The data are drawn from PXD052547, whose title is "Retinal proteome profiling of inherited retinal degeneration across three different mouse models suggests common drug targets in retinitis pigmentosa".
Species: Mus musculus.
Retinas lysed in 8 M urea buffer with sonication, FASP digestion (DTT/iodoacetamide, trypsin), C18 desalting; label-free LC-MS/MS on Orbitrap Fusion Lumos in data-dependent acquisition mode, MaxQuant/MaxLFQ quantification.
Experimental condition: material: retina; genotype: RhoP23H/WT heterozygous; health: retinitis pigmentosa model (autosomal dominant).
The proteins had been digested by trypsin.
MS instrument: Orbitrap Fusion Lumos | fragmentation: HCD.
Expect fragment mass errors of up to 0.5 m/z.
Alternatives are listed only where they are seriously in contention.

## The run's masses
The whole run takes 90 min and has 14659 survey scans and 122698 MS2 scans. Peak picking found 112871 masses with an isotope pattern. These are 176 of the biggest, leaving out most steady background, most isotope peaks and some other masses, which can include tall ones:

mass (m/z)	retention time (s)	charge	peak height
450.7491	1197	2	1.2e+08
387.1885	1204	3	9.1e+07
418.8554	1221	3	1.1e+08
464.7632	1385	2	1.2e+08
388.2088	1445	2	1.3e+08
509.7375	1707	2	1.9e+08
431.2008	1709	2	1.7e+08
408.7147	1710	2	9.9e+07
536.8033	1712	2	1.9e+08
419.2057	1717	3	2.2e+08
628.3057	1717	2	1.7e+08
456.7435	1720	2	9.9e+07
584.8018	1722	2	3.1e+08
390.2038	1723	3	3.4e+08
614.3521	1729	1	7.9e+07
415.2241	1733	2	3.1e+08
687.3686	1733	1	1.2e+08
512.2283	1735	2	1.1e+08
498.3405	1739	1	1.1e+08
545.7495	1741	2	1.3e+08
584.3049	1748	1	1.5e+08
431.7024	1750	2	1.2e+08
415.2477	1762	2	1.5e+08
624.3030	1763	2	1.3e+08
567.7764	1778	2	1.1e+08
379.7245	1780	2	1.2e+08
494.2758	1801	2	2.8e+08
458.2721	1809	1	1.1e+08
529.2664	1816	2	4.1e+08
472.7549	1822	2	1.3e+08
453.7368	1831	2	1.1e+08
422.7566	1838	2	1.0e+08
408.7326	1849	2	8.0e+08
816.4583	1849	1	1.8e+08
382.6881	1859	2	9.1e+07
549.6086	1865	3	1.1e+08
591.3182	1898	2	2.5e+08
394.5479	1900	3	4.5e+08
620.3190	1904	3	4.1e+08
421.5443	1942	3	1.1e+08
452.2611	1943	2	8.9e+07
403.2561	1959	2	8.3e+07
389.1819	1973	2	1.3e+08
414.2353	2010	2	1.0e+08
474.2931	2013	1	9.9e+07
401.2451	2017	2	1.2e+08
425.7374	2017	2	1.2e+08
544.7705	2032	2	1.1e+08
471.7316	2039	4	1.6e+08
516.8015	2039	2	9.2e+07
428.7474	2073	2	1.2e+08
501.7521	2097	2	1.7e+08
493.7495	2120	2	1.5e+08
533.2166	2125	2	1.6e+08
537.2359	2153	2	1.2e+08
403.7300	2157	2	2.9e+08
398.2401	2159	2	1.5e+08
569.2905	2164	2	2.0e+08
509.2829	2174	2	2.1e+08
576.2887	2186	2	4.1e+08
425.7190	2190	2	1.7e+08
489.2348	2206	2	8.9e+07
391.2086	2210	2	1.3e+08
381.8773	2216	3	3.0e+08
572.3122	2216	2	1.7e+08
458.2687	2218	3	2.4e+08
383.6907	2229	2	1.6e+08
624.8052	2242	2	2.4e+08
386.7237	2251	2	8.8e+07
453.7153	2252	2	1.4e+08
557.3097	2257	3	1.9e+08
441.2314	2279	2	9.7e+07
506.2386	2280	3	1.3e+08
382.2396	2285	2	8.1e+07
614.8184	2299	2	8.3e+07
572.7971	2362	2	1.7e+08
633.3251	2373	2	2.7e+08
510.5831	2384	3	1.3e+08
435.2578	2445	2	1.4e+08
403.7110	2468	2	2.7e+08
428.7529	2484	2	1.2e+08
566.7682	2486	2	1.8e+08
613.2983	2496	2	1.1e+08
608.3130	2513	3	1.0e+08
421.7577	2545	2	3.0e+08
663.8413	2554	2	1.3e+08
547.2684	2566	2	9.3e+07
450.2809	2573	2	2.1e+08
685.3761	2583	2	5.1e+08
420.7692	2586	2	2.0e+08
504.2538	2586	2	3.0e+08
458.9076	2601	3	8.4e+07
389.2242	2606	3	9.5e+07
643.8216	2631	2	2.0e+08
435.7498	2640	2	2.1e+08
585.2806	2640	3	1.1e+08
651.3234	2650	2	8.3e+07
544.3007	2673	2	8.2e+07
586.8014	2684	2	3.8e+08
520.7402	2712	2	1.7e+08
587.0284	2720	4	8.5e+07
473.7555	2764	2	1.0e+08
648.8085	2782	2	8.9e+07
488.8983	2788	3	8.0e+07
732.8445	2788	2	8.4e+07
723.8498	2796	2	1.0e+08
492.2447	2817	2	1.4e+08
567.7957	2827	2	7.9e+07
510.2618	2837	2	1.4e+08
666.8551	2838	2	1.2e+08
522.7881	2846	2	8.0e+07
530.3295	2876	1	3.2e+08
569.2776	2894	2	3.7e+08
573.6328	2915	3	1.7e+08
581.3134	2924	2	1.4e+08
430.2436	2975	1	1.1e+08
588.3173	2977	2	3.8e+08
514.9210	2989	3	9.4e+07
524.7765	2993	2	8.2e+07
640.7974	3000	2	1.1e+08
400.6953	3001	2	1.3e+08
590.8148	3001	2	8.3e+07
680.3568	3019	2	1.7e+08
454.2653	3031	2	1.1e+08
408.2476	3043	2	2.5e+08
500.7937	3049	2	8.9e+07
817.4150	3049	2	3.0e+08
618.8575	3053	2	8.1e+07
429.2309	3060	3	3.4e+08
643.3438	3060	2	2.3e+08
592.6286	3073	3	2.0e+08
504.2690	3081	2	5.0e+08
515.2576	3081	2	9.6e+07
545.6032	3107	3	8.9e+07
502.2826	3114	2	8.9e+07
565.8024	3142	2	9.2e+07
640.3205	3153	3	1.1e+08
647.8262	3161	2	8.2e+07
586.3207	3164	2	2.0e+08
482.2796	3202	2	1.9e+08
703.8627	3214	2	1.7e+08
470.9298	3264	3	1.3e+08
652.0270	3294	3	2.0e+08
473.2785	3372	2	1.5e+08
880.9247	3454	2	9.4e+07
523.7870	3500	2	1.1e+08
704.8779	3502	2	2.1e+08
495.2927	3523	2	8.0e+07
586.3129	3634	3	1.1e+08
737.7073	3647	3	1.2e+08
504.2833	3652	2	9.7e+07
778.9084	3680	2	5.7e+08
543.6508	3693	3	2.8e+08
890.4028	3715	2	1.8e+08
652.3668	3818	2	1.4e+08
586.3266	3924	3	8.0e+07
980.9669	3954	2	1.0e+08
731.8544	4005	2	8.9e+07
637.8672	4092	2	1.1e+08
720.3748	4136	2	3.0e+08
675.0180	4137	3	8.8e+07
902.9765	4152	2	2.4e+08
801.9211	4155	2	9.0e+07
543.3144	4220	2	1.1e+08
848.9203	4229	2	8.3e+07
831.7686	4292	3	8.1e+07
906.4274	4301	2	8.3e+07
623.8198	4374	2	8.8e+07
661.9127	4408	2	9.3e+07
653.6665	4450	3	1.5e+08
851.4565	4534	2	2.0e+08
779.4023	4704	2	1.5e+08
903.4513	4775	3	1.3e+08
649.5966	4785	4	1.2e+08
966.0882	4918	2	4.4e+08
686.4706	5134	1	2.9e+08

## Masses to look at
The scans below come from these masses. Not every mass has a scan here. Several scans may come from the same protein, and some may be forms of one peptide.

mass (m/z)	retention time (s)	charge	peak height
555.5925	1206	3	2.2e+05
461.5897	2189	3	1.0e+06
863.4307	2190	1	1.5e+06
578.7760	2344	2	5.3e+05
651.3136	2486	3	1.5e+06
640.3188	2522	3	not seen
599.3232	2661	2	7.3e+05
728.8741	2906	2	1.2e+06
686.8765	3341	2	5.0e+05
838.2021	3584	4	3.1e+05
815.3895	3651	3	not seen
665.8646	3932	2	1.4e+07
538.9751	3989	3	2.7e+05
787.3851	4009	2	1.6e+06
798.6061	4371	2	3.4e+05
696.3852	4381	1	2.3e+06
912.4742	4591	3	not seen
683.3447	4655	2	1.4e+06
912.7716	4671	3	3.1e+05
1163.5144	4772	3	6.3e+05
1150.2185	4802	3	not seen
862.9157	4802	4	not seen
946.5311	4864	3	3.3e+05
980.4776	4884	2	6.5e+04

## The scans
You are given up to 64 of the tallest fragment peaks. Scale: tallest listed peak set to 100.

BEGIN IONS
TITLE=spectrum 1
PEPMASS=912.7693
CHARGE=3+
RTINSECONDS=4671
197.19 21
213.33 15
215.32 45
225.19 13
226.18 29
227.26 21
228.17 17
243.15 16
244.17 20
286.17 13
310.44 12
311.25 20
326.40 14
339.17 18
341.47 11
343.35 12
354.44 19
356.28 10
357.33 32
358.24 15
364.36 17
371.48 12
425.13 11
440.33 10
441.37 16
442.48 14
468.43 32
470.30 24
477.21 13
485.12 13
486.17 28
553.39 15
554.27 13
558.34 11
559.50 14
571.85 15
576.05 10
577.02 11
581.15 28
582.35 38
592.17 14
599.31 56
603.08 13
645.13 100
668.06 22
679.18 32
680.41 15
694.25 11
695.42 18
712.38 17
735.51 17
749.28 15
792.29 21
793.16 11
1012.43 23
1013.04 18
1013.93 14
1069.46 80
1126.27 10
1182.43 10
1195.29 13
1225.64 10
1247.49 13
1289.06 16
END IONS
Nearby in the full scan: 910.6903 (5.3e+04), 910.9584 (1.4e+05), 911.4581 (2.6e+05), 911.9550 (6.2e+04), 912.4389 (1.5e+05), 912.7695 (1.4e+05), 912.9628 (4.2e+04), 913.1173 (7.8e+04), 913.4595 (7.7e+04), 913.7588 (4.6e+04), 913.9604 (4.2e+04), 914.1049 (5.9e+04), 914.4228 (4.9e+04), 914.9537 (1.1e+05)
First choice: EIENLILNDPDFQHEDYN(deam)FLTR - 50%; EIENLILN(deam)DPDFQHEDYNFLTR - 10%; EIENLILNDPDFQHEDYNFLTR picked at isotope +1 - 5%; EIENLILNDPDFQ(deam)HEDYNFLTR - 5%
Assignments (first sequence):
215.32 → a_2
225.19 → b_2-H2O
243.15 → b_2
326.40 → y_5²⁺
486.17 → b_4
582.35 → b_5-NH3
599.31 → b_5
695.42 → b_6-NH3
712.38 → b_6
1013.04 → y_16²⁺
1069.46 → y_17²⁺
1126.27 → y_18²⁺
1247.49 → y_20²⁺

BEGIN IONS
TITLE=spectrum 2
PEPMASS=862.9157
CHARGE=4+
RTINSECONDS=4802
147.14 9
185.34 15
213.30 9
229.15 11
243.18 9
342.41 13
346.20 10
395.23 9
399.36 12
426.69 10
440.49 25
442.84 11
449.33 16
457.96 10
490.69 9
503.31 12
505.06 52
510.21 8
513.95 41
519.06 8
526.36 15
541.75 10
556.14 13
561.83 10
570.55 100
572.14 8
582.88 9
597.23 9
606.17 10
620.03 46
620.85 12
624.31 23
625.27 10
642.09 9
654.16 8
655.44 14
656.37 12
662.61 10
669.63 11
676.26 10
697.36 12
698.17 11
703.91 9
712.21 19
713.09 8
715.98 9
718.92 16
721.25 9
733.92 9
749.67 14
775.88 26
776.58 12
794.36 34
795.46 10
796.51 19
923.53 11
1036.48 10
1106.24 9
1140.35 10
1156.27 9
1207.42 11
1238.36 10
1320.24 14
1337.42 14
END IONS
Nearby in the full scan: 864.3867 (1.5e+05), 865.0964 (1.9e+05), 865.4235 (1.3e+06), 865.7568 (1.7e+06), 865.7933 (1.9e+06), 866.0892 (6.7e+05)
First choice: NRAPEEVTELVLDNC(cam)LC(cam)VNGEIEGLNDTFK - 99%
Assignments:
147.14 → y_1
243.18 → a_2
342.41 → b_3
395.23 → y_3
449.33 → b_8²⁺
505.06 → b_9-H2O²⁺
510.21 → y_4
513.95 → b_9²⁺
519.06 → y_9²⁺
570.55 → b_10²⁺
620.03 → b_11²⁺
624.31 → y_5
625.27 → y_5+i
697.36 → b_6
733.92 → b_13²⁺
794.36 → y_7
795.46 → y_7+i
796.51 → b_7
923.53 → y_8
1036.48 → y_9
1106.24 → y_19²⁺
1207.42 → b_21²⁺

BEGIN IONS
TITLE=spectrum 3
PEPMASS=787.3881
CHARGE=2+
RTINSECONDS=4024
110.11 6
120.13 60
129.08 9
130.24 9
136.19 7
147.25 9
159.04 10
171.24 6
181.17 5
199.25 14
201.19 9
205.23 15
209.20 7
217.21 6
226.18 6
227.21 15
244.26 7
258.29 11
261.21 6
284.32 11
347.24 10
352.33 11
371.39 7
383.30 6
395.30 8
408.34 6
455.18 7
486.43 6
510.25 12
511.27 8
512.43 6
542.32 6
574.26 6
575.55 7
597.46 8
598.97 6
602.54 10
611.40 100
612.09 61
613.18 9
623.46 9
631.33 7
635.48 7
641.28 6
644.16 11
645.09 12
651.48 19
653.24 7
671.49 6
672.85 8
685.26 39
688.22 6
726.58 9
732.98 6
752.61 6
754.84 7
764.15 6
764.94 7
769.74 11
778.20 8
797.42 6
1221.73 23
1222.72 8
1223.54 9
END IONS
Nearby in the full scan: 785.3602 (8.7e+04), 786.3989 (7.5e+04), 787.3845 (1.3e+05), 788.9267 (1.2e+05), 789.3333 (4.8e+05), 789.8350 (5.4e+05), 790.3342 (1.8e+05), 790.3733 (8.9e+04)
First choice: FGFPEGSVELYAEK picked at isotope +1 - 90%
Assignments:
130.24 → y_1-NH3
136.19 → imm Y
147.25 → y_1
205.23 → b_2
258.29 → y_2-H2O
347.24 → y_3
352.33 → b_3
510.25 → y_4
602.54 → y_11-H2O²⁺
611.40 → y_11²⁺
623.46 → y_5
635.48 → b_6
685.26 → y_12²⁺
752.61 → y_6
1221.73 → y_11
1222.72 → y_11+i

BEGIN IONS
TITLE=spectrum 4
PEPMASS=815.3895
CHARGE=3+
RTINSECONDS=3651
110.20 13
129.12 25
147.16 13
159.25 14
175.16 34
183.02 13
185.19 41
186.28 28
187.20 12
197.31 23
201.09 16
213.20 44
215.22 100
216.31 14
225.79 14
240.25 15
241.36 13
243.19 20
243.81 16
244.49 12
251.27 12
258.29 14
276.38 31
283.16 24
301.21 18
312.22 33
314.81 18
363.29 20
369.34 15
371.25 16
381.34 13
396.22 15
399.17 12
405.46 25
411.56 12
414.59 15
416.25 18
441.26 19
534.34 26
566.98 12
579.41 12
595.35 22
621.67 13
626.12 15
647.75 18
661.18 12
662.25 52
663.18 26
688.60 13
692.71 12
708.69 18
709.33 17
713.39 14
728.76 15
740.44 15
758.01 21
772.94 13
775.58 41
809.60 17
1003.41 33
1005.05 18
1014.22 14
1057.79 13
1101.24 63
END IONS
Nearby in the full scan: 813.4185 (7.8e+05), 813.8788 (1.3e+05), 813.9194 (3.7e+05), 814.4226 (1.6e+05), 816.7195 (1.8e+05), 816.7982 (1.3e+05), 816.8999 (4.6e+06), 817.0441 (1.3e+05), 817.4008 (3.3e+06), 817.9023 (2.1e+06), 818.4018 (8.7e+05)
First choice: ELSSAESQLHDTQELLQEETR picked at isotope +1 - 65%; ELSSAESQLHDTQ(deam)ELLQEETR - 15%; ELSSAESQ(deam)LHDTQELLQEETR - 10%
Assignments (first sequence):
110.20 → imm H
175.16 → y_1
215.22 → a_2
243.19 → b_2
258.29 → y_2-H2O
276.38 → y_2
312.22 → b_3-H2O
399.17 → b_4-H2O
405.46 → y_3
534.34 → y_4
662.25 → y_5
663.18 → y_5+i
775.58 → y_6
1014.22 → y_17²⁺
1057.79 → y_18²⁺
1101.24 → y_19²⁺

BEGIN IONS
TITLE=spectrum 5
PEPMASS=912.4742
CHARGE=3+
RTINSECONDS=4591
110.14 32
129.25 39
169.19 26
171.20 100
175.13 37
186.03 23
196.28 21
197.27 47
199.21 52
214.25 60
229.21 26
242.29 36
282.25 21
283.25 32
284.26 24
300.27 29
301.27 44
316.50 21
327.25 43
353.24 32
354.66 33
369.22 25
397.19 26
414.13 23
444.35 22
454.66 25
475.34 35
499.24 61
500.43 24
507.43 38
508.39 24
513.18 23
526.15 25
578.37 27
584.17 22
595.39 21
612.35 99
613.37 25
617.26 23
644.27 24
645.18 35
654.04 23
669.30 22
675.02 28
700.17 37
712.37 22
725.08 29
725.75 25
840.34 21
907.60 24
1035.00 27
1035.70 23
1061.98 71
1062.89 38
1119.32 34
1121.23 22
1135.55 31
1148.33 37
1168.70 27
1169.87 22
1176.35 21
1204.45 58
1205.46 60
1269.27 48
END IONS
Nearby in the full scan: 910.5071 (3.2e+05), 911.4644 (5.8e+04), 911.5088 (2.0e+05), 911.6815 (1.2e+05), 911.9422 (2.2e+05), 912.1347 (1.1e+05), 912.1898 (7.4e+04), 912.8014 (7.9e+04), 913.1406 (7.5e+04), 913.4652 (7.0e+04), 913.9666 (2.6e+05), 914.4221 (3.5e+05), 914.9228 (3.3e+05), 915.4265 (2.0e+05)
First choice: VVQGDIGEANEDVTQIVEILHSGPSK picked at isotope +1 - 85%
Assignments:
110.14 → imm H
171.20 → a_2
199.21 → b_2
327.25 → b_3
475.34 → y_5
499.24 → b_5
500.43 → b_5+i
595.39 → b_6-NH3 or y_6-NH3
612.35 → y_6 or b_6
669.30 → b_7
1061.98 → y_20²⁺ or b_20²⁺
1176.35 → y_22²⁺
1204.45 → y_23²⁺

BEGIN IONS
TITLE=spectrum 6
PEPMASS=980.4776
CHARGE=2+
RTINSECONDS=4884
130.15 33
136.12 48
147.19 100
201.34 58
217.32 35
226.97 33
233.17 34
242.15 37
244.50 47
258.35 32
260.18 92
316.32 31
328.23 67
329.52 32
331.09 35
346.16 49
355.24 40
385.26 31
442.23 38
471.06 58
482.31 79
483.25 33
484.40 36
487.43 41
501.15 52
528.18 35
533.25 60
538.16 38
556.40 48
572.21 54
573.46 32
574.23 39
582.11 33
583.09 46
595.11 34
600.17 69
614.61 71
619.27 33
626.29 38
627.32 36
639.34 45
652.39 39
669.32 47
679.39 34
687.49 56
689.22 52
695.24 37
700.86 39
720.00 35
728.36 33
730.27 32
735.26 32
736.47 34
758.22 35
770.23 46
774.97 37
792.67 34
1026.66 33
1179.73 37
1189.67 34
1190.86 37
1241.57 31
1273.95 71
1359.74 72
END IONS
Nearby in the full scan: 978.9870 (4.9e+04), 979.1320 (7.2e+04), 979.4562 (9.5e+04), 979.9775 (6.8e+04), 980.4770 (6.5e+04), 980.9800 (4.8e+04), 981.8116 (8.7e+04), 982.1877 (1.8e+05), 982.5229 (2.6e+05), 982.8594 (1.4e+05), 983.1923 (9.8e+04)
First choice: KEPQVSTTTHYNHMGTK picked at isotope +1 - 95%
Assignments:
136.12 → imm Y
147.19 → y_1
258.35 → b_2
355.24 → b_3
573.46 → y_5
652.39 → b_6-NH3
669.32 → b_6
687.49 → y_6
1189.67 → y_10

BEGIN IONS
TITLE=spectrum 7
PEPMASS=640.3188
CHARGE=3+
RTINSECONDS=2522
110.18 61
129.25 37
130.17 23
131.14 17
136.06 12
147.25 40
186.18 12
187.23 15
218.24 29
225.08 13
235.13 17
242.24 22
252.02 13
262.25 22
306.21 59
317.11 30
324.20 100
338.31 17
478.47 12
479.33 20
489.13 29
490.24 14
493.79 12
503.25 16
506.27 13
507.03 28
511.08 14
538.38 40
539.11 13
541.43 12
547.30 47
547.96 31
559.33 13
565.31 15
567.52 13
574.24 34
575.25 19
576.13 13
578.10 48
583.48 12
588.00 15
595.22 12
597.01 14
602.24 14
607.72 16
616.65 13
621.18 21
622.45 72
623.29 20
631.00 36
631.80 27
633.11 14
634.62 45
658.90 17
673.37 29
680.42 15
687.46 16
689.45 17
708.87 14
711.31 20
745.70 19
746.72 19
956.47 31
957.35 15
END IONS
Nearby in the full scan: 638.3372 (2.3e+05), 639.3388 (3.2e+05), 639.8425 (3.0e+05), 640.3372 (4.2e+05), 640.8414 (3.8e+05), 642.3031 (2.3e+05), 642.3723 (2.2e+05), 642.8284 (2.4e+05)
First choice: ADLQN(deam)HLDTAQHALQDK - 35%; ADLQ(deam)NHLDTAQHALQDK - 25%; ADLQNHLDTAQHALQDK picked at isotope +1 - 20%; ADLQNHLDTAQ(deam)HALQDK - 10%
Assignments (first sequence):
110.18 → imm H
129.25 → y_1-H2O
147.25 → y_1
187.23 → b_2
262.25 → y_2
503.25 → y_4
506.27 → y_9²⁺
574.24 → y_5
634.62 → prec-H2O³⁺
673.37 → b_12²⁺
680.42 → b_6
708.87 → b_13²⁺
711.31 → y_6

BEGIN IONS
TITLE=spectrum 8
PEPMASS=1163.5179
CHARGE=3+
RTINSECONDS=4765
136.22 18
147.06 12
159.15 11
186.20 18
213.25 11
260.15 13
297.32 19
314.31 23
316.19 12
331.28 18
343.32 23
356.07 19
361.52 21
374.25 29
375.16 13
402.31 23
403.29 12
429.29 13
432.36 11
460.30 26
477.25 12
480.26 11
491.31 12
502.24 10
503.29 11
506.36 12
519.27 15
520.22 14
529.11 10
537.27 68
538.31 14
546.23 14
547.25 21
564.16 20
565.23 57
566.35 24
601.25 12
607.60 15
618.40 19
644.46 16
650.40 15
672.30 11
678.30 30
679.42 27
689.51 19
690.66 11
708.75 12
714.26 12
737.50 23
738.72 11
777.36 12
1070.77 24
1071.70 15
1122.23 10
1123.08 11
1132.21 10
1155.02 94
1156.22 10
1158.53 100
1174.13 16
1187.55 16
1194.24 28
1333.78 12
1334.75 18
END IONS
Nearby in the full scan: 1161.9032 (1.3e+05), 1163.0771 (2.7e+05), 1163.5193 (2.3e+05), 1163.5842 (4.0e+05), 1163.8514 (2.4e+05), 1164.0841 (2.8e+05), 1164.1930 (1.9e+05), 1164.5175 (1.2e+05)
First choice: SSWVM(ox)TC(cam)AYAPSGNYVAC(cam)GGLDN(deam)IC(cam)SIYNLK - 40%; SSWVM(ox)TC(cam)AYAPSGN(deam)YVAC(cam)GGLDNIC(cam)SIYNLK - 35%; SSWVM(ox)TC(cam)AYAPSGNYVAC(cam)GGLDNIC(cam)SIYNLK picked at isotope +1 - 5%
Assignments (first sequence):
136.22 → imm Y
147.06 → y_1 or a_2
159.15 → imm W
260.15 → y_2
374.25 → y_3
460.30 → b_4
519.27 → y_4-H2O
537.27 → y_4
538.31 → y_4+i
650.40 → y_5
737.50 → y_6
1158.53 → y_21²⁺
1194.24 → y_22²⁺

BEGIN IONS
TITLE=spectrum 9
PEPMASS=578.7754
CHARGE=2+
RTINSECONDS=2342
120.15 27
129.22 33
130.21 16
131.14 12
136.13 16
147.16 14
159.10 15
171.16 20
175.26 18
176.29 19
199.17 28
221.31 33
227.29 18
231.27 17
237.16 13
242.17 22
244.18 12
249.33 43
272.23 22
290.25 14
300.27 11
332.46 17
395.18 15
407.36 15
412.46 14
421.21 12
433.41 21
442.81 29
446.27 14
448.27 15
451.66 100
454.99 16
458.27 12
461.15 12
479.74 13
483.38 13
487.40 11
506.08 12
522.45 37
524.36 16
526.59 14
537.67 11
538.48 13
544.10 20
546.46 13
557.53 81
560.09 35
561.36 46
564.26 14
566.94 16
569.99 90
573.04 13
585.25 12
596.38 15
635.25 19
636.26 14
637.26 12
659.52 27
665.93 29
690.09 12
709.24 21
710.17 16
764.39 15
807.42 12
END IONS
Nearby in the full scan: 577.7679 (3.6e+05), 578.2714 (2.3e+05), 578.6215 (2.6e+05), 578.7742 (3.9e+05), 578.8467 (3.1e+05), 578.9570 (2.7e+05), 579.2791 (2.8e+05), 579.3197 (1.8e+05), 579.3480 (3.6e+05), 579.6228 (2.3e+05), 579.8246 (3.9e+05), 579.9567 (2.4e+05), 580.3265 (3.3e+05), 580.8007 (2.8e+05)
First choice: FTTGDAMSK(carb)R - 90%
Assignments:
175.26 → y_1
221.31 → a_2
231.27 → b_2-H2O
249.33 → b_2
407.36 → b_4
433.41 → y_3
454.99 → y_8²⁺
522.45 → b_5
546.46 → y_4-H2O
564.26 → y_4
569.99 → prec-H2O²⁺
807.42 → y_7

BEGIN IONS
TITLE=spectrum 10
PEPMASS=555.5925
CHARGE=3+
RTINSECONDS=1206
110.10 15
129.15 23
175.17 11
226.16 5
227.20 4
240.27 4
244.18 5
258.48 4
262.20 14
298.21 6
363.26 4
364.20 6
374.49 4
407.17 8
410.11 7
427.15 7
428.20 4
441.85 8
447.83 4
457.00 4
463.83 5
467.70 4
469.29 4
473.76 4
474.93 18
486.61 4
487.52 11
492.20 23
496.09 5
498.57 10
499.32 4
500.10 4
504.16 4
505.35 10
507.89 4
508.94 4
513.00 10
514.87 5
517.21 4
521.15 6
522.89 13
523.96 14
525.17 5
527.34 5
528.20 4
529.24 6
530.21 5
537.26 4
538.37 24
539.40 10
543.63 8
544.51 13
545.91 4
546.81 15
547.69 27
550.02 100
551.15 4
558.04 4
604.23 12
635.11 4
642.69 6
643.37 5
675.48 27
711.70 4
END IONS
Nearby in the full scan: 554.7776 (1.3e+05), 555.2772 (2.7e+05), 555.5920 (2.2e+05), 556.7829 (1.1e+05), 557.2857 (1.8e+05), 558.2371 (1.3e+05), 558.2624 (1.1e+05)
First choice: QDHC(cam)KPSHAVNESR - 99%
Assignments:
110.10 → imm H
175.17 → y_1
226.16 → b_2-H2O
262.20 → y_2
407.17 → y_7²⁺
474.93 → y_12³⁺
505.35 → y_4
550.02 → prec-H2O³⁺
604.23 → y_5
675.48 → y_6

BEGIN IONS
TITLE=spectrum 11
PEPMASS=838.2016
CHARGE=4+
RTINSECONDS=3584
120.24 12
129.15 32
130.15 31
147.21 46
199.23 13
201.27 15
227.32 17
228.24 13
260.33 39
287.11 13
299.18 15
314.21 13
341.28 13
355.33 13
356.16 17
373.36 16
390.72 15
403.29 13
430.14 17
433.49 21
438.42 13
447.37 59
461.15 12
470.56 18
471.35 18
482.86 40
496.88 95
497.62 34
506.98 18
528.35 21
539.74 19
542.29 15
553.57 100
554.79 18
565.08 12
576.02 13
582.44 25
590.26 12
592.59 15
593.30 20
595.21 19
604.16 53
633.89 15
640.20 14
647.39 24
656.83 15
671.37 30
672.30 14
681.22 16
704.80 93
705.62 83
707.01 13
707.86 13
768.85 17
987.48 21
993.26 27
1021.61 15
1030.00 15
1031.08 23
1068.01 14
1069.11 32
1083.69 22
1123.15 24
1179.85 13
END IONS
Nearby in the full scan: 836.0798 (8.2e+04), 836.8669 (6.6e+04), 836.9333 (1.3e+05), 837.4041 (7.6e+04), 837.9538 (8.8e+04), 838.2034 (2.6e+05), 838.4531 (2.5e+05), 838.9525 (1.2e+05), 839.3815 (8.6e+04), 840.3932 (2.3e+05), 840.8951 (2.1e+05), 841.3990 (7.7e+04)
First choice: RRPTPATLVLTSDQSSPEIDEDRIPNSLLK picked at isotope +1 - 70%; RRPTPATLVLTSDQSSPEIDEDRIPN(deam)SLLK - 15%; RRPTPATLVLTSDQ(deam)SSPEIDEDRIPNSLLK - 5%
Assignments (first sequence):
129.15 → a_1 or y_1-H2O
147.21 → y_1
260.33 → y_2
355.33 → y_3-H2O
373.36 → y_3
390.72 → b_7²⁺
447.37 → b_8²⁺
496.88 → b_9²⁺
528.35 → y_9²⁺
542.29 → b_15³⁺
553.57 → b_10²⁺
604.16 → b_11²⁺
647.39 → b_12²⁺
671.37 → y_6
672.30 → y_6+i
704.80 → b_13²⁺
707.01 → y_12²⁺

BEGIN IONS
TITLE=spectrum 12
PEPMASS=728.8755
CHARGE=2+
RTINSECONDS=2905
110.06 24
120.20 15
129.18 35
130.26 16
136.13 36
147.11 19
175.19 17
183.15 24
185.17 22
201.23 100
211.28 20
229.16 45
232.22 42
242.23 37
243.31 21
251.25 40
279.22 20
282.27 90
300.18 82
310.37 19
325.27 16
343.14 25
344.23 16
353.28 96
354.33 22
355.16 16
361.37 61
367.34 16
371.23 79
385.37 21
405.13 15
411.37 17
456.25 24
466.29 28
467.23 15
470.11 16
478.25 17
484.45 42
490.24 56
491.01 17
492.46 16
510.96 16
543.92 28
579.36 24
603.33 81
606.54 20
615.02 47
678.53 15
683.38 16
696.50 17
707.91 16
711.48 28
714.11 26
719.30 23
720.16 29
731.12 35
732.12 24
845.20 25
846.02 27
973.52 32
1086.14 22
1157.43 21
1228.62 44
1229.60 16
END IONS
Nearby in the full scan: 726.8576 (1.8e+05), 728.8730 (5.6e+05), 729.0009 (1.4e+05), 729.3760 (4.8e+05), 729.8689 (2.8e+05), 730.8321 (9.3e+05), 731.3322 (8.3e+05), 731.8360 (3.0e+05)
First choice: EVAALQNQLEEGR - 99%
Assignments:
175.19 → y_1
201.23 → a_2
229.16 → b_2
232.22 → y_2
282.27 → b_3-H2O
300.18 → b_3
343.14 → a_4 or y_3-H2O
353.28 → b_4-H2O
354.33 → b_4-H2O+i
361.37 → y_3
371.23 → b_4
456.25 → a_5
466.29 → b_5-H2O
484.45 → b_5
490.24 → y_4
543.92 → y_9²⁺
579.36 → y_10²⁺
603.33 → y_5
615.02 → y_11²⁺
720.16 → prec-H2O²⁺
973.52 → y_8
1228.62 → y_11
1229.60 → y_11+i

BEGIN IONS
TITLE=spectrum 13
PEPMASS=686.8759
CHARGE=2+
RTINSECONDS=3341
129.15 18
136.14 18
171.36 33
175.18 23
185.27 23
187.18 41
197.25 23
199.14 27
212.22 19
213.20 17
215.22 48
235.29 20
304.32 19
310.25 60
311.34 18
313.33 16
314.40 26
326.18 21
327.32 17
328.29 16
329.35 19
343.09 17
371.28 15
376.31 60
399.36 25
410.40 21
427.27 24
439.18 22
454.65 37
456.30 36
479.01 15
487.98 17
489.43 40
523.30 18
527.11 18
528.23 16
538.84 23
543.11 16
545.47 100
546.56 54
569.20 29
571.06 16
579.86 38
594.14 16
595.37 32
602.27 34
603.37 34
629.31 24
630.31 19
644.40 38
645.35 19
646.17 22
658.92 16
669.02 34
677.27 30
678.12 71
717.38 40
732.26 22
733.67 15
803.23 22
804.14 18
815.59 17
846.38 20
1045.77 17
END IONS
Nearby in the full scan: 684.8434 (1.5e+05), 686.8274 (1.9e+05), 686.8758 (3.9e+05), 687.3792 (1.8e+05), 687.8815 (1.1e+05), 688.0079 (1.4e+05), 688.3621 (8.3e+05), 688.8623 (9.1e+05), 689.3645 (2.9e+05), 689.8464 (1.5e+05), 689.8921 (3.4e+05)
First choice: LTLAQEDLISNR - 99%
Assignments:
175.18 → y_1
187.18 → a_2
197.25 → b_2-H2O
215.22 → b_2
310.25 → b_3-H2O
371.28 → a_4
376.31 → y_3
399.36 → b_4
487.98 → y_8²⁺
489.43 → y_4
523.30 → y_9²⁺
579.86 → y_10²⁺
602.27 → y_5
678.12 → prec-H2O²⁺
717.38 → y_6
846.38 → y_7
1045.77 → y_9

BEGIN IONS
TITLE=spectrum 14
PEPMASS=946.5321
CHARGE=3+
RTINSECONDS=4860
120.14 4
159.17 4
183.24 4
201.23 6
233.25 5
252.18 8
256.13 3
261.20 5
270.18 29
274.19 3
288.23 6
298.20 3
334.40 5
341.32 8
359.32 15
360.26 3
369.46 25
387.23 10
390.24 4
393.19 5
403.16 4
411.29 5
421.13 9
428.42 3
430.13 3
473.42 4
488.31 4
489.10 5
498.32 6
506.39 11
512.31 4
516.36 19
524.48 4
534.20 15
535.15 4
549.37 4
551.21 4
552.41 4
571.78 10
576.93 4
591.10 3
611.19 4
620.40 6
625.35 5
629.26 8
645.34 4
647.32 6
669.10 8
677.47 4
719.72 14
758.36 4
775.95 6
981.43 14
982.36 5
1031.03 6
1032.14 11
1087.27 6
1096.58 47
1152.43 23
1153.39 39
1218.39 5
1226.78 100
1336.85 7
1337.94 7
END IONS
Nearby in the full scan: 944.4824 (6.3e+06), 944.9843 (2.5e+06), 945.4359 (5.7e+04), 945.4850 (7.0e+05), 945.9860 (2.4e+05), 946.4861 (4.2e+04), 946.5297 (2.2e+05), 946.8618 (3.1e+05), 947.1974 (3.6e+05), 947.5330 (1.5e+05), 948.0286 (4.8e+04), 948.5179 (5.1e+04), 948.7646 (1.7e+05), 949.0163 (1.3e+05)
First choice: LSSVFIETPISLITPSHGAPLSLGSSVK - 90%
Assignments:
120.14 → imm F
201.23 → b_2
270.18 → b_3-H2O
288.23 → b_3
359.32 → a_4
387.23 → b_4
403.16 → y_4-NH3
506.39 → a_5
516.36 → b_5-H2O
534.20 → b_5
535.15 → b_5+i
576.93 → y_12²⁺
620.40 → y_13²⁺
629.26 → b_6-H2O
647.32 → b_6
669.10 → y_14²⁺
677.47 → y_7
719.72 → y_15²⁺
758.36 → b_7-H2O
775.95 → y_16²⁺
981.43 → y_20²⁺
1096.58 → y_22²⁺
1152.43 → y_12 or y_23²⁺
1336.85 → y_14
1337.94 → y_14+i

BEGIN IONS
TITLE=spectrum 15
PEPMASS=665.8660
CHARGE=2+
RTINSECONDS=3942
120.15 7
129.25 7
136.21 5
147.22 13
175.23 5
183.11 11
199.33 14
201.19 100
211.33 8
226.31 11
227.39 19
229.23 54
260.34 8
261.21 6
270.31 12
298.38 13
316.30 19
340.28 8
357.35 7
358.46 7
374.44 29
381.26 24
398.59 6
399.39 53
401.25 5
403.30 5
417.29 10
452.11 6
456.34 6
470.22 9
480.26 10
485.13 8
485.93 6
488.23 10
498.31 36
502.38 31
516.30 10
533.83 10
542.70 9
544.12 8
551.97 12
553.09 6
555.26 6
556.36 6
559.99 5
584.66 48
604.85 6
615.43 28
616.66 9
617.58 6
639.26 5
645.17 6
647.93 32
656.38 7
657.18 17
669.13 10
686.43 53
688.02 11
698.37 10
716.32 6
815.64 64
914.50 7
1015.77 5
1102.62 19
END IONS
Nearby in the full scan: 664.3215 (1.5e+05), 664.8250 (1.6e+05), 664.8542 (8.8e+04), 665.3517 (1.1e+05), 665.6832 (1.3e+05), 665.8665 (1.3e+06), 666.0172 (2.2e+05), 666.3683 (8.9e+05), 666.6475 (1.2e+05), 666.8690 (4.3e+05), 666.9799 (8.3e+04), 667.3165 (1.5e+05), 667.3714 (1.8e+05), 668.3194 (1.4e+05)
First choice: DLSTVEALQNLK - 99%
Assignments:
129.25 → y_1-H2O
147.22 → y_1
201.19 → a_2
211.33 → b_2-H2O
229.23 → b_2
260.34 → y_2
298.38 → b_3-H2O
316.30 → b_3
357.35 → y_3-NH3
374.44 → y_3
399.39 → b_4-H2O or y_7-H2O²⁺
417.29 → b_4
488.23 → a_5
498.31 → b_5-H2O
502.38 → y_4
516.30 → b_5
551.97 → y_10²⁺
615.43 → y_5
657.18 → prec-H2O²⁺
686.43 → y_6
698.37 → b_7-H2O
716.32 → b_7
815.64 → y_7
914.50 → y_8
1015.77 → y_9
1102.62 → y_10

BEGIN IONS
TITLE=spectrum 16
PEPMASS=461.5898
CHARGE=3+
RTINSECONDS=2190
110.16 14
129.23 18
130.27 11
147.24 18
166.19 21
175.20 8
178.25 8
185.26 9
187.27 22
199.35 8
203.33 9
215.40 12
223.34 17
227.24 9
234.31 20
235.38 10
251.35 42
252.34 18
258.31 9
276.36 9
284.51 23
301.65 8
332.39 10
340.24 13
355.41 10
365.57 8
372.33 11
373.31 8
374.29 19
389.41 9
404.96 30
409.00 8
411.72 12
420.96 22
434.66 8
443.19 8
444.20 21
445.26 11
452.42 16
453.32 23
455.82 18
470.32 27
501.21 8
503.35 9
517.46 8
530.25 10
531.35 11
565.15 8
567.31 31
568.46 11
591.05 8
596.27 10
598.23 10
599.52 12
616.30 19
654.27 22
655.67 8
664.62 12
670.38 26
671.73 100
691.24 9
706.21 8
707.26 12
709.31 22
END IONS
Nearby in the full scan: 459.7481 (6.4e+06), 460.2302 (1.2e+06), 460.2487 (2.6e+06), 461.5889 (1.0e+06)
First choice: GKSETILSPPPEK - 99%
Assignments:
147.24 → y_1
409.00 → b_8²⁺
455.82 → prec-H2O³⁺
470.32 → y_4
503.35 → b_5
567.31 → y_5
568.46 → y_5+i
599.52 → y_11²⁺
616.30 → b_6
654.27 → y_6

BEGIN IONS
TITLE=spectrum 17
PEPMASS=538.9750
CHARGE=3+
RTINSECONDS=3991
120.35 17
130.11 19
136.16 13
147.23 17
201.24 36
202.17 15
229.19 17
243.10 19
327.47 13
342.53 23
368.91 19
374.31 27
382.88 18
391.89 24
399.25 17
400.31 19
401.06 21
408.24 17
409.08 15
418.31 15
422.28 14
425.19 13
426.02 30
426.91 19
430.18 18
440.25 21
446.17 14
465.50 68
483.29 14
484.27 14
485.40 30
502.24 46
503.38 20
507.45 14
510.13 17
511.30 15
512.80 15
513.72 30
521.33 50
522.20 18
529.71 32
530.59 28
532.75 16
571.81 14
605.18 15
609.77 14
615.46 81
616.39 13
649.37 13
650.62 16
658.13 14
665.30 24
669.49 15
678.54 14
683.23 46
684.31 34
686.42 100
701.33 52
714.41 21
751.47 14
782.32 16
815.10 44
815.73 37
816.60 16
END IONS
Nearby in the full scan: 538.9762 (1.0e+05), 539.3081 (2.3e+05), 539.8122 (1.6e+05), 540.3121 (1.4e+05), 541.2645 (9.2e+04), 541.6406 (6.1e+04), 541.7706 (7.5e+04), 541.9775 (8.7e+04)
Relative to scan 15, this peptide measures about 284.19 Da heavier. The peaks in common include scan 15's y_1, y_3, y_4, y_5, y_6 and y_7. Shifted by that mass: that scan's b_4 to 701.33 (b_6 here).
First choice: IK(carb)DLSTVEALQNLK - 70%
Assignments:
147.23 → y_1
374.31 → y_3
400.31 → b_3
401.06 → b_7²⁺
408.24 → y_7²⁺
465.50 → b_8²⁺
485.40 → y_4-NH3 or a_4
502.24 → y_4
503.38 → y_4+i
615.46 → y_5
616.39 → y_5+i
669.49 → y_6-NH3 or b_12-H2O²⁺
678.54 → b_12²⁺
686.42 → y_6
701.33 → b_6
751.47 → y_13²⁺
815.73 → y_7
816.60 → y_7+i

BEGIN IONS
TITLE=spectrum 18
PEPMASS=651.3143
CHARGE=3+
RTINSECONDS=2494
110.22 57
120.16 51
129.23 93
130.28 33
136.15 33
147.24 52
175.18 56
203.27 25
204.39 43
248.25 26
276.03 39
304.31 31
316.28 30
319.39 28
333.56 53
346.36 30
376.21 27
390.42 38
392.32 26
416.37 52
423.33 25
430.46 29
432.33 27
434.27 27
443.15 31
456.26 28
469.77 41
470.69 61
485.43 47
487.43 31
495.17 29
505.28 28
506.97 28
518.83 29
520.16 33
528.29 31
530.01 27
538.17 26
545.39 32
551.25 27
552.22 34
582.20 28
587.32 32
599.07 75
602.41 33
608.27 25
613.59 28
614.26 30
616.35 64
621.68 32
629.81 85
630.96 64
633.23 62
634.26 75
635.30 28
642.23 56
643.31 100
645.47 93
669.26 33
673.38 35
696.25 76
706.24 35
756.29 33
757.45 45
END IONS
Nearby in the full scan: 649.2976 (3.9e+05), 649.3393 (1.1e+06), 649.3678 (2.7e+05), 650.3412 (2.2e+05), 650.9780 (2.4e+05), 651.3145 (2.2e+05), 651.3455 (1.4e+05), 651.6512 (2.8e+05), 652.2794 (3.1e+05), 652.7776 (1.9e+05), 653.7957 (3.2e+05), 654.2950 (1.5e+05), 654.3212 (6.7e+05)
First choice: LPQQSHSAFGAASSSSGFGK picked at isotope +1 - 25%
Assignments:
110.22 → imm H
120.16 → imm F
147.24 → y_1
248.25 → y_5²⁺
346.36 → b_6²⁺
495.17 → y_5
552.22 → y_12²⁺
582.20 → y_6
587.32 → y_13²⁺
613.59 → y_19³⁺
669.26 → y_7
756.29 → y_8

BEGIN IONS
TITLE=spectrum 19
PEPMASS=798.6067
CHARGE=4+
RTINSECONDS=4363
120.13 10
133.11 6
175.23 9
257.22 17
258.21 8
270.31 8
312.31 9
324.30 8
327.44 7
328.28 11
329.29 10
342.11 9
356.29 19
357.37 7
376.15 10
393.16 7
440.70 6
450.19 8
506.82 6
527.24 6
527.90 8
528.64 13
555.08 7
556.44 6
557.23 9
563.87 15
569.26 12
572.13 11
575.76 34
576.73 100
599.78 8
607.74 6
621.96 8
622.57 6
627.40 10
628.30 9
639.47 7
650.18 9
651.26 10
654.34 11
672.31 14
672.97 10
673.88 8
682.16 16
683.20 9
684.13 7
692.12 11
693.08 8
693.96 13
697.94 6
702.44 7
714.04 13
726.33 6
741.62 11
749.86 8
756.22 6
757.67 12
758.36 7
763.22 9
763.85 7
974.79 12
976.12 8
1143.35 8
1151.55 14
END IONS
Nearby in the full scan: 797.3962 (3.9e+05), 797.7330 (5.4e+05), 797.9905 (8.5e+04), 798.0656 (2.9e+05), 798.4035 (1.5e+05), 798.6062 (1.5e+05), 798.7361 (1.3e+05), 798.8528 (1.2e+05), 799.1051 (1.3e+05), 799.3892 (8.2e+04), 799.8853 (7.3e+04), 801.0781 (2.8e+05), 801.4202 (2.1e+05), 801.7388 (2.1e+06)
First choice: HWMNLC(cam)EDGVTSVFEMGAHFSQSVEHR picked at isotope +1 - 80%; HWMNLC(cam)EDGVTSVFEMGAHFSQ(deam)SVEHR - 20%
Deamidation and a 13C precursor both add about 1 Da.
Assignments (first sequence):
120.13 → imm F
175.23 → y_1
312.31 → y_2
324.30 → b_2
569.26 → b_4
621.96 → b_10²⁺
627.40 → y_5
654.34 → a_5
672.31 → b_11²⁺
682.16 → b_5
683.20 → b_5+i
702.44 → y_19³⁺
757.67 → y_13²⁺
974.79 → y_17²⁺
1143.35 → b_9

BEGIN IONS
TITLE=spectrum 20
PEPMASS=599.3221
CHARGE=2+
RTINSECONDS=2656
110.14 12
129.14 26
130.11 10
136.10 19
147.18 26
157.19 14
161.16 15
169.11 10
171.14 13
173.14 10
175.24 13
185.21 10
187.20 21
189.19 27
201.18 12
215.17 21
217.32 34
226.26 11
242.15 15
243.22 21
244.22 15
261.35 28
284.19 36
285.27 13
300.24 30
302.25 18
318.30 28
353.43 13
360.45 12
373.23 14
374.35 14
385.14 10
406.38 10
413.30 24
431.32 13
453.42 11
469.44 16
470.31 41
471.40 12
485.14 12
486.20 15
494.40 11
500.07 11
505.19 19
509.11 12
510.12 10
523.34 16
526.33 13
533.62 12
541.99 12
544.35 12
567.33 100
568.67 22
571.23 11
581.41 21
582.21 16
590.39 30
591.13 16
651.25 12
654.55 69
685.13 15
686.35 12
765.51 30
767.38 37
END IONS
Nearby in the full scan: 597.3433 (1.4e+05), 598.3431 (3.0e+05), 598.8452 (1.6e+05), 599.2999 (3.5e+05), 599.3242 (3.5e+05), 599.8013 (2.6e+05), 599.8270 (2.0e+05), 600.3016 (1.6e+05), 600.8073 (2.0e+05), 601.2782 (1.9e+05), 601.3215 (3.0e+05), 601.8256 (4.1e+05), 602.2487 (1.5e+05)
Relative to scan 16, this peptide measures about 185.12 Da lighter. Shared peaks include scan 16's y_1, y_4, y_5 and y_6. Moved by the same mass: that scan's b_5 to 318.30 (b_3 here), b_6 to 431.32 (b_4 here).
First choice: SETILSPPPEK - 99%
Assignments:
129.14 → y_1-H2O
147.18 → y_1
189.19 → a_2
217.32 → b_2
284.19 → y_5²⁺
300.24 → b_3-H2O
318.30 → b_3
373.23 → y_3
413.30 → b_4-H2O
431.32 → b_4
470.31 → y_4
471.40 → y_4+i
526.33 → b_5-H2O
544.35 → b_5
567.33 → y_5
590.39 → prec-H2O²⁺
654.55 → y_6
767.38 → y_7

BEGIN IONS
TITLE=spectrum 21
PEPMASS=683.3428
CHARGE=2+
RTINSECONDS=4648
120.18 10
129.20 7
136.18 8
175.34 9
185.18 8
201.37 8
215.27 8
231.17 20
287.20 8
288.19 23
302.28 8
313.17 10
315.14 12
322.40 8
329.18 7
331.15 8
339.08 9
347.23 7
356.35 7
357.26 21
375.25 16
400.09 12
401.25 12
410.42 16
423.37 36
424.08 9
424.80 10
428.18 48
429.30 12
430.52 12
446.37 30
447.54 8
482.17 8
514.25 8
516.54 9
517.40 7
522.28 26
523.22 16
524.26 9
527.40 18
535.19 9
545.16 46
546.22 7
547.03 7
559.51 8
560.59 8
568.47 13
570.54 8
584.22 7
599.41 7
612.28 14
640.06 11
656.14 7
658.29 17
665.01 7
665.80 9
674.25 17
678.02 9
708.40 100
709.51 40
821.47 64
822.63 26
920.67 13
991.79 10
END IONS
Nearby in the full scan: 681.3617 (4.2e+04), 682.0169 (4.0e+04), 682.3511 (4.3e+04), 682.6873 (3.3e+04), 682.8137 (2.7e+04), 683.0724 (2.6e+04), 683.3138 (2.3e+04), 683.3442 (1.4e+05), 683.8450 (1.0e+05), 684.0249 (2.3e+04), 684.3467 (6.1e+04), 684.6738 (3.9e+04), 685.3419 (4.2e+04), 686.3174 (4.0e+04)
First choice: DDGSAVIWVTFR - 99%
Assignments:
120.18 → imm F
175.34 → y_1
231.17 → b_2
288.19 → b_3
322.40 → y_2
347.23 → a_4
357.26 → b_4-H2O
375.25 → b_4
423.37 → y_3
428.18 → b_5-H2O
429.30 → b_5-H2O+i
446.37 → b_5
447.54 → b_5+i
522.28 → y_4
527.40 → b_6-H2O
545.16 → b_6
546.22 → b_6+i
568.47 → y_10²⁺
658.29 → b_7
674.25 → prec-H2O²⁺
708.40 → y_5
709.51 → y_5+i
821.47 → y_6
822.63 → y_6+i
920.67 → y_7
991.79 → y_8

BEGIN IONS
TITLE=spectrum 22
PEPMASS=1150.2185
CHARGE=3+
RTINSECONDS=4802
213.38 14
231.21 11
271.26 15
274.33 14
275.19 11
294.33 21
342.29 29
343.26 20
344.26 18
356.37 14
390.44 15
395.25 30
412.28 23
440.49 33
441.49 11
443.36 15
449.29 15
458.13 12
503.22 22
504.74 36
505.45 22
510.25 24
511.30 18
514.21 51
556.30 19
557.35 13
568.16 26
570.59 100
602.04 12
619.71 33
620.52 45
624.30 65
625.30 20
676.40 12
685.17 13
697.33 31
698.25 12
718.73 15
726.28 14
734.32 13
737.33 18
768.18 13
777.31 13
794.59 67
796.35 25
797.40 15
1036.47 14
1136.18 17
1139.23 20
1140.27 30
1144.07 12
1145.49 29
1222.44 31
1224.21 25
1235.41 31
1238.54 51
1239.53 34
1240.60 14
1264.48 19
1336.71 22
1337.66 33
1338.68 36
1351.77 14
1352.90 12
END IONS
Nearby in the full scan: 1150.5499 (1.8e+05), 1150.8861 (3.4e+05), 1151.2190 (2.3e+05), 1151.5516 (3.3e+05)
Same neutral mass as scan 2, in a different charge state and at about the same time. The peaks in common include that scan's b_9²⁺, b_10²⁺, b_11²⁺, y_3, y_4, y_5, y_7 and y_9.
First choice: NRAPEEVTELVLDNC(cam)LC(cam)VNGEIEGLNDTFK - 99%
Assignments:
271.26 → b_2
294.33 → y_2
342.29 → b_3
395.25 → y_3
449.29 → b_8²⁺
510.25 → y_4
514.21 → b_9²⁺
568.16 → b_5
570.59 → b_10²⁺
619.71 → b_11²⁺
624.30 → y_5
625.30 → y_5+i
676.40 → b_12²⁺
697.33 → b_6
698.25 → b_6+i
737.33 → y_6
777.31 → y_7-NH3
794.59 → y_7
796.35 → b_7
797.40 → b_7+i
1036.47 → y_9
1222.44 → y_11
1238.54 → b_11
1239.53 → b_11+i
1336.71 → y_12
1351.77 → b_12
1352.90 → b_12+i

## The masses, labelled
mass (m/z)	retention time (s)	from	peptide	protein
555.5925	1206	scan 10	QDHC(cam)KPSHAVNESR	Necab2
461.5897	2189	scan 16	GKSETILSPPPEK	Macroh2a2
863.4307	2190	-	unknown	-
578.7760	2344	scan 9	FTTGDAMSK(carb)R	Cotl1
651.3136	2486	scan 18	LPQQSHSAFGAASSSSGFGK picked at isotope +1 (only a guess)	Ddx42, if the peptide is right
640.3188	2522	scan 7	ADLQN(deam)HLDTAQHALQDK (modification uncertain)	Eea1
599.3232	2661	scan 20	SETILSPPPEK	Macroh2a2
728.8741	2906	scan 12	EVAALQNQLEEGR	Bfsp1
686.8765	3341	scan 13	LTLAQEDLISNR	Eea1
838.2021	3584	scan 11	RRPTPATLVLTSDQSSPEIDEDRIPNSLLK picked at isotope +1 (modification uncertain)	Ppp1r1a
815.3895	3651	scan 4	ELSSAESQLHDTQELLQEETR picked at isotope +1 (modification uncertain)	Myh14
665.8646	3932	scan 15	DLSTVEALQNLK	Anp32e
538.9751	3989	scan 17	IK(carb)DLSTVEALQNLK (uncertain)	Anp32e, if the peptide is right
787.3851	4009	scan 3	FGFPEGSVELYAEK picked at isotope +1	Rps3
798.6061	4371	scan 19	HWMNLC(cam)EDGVTSVFEMGAHFSQSVEHR picked at isotope +1 (uncertain)	Impg2
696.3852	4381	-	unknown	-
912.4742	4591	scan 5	VVQGDIGEANEDVTQIVEILHSGPSK picked at isotope +1	Ddx42
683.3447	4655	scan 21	DDGSAVIWVTFR	Cotl1
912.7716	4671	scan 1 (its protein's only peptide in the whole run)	EIENLILNDPDFQHEDYN(deam)FLTR (uncertain)	Acox1, if the peptide is right (rests on one peptide)
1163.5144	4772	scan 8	SSWVM(ox)TC(cam)AYAPSGNYVAC(cam)GGLDN(deam)IC(cam)SIYNLK (only a guess)	Gnb1 (or a close relative), if the peptide is right
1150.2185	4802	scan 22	NRAPEEVTELVLDNC(cam)LC(cam)VNGEIEGLNDTFK	Anp32e
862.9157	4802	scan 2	NRAPEEVTELVLDNC(cam)LC(cam)VNGEIEGLNDTFK	Anp32e
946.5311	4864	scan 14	LSSVFIETPISLITPSHGAPLSLGSSVK	Bfsp1
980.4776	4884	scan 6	KEPQVSTTTHYNHMGTK picked at isotope +1	Ptprz1

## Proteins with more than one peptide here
- Scans 2, 15 and 22: 2 peptides of Acidic leucine-rich nuclear phosphoprotein 32 family member E (Anp32e, P97822). These scans cover residues 13-42 and 102-113 of its 260 residues. Scan 17 may belong here too.
- Scans 7 and 13: 2 peptides of Early endosome antigen 1 (Eea1, Q8BL66). These scans cover residues 663-679 and 1056-1067 of its 1411 residues.
- Scans 9 and 21: 2 peptides of Coactosin-like protein (Cotl1, Q9CQI6). These scans cover residues 19-30 and 64-73 of its 142 residues.
- Scans 12 and 14: 2 peptides of Filensin (Bfsp1, A2AMT1). These scans cover residues 215-227 and 318-345 of its 669 residues.
- Scans 16 and 20: 2 peptides of Core histone macro-H2A.2 (Macroh2a2, Q8CCK0). These scans cover residues 122-134 of its 372 residues.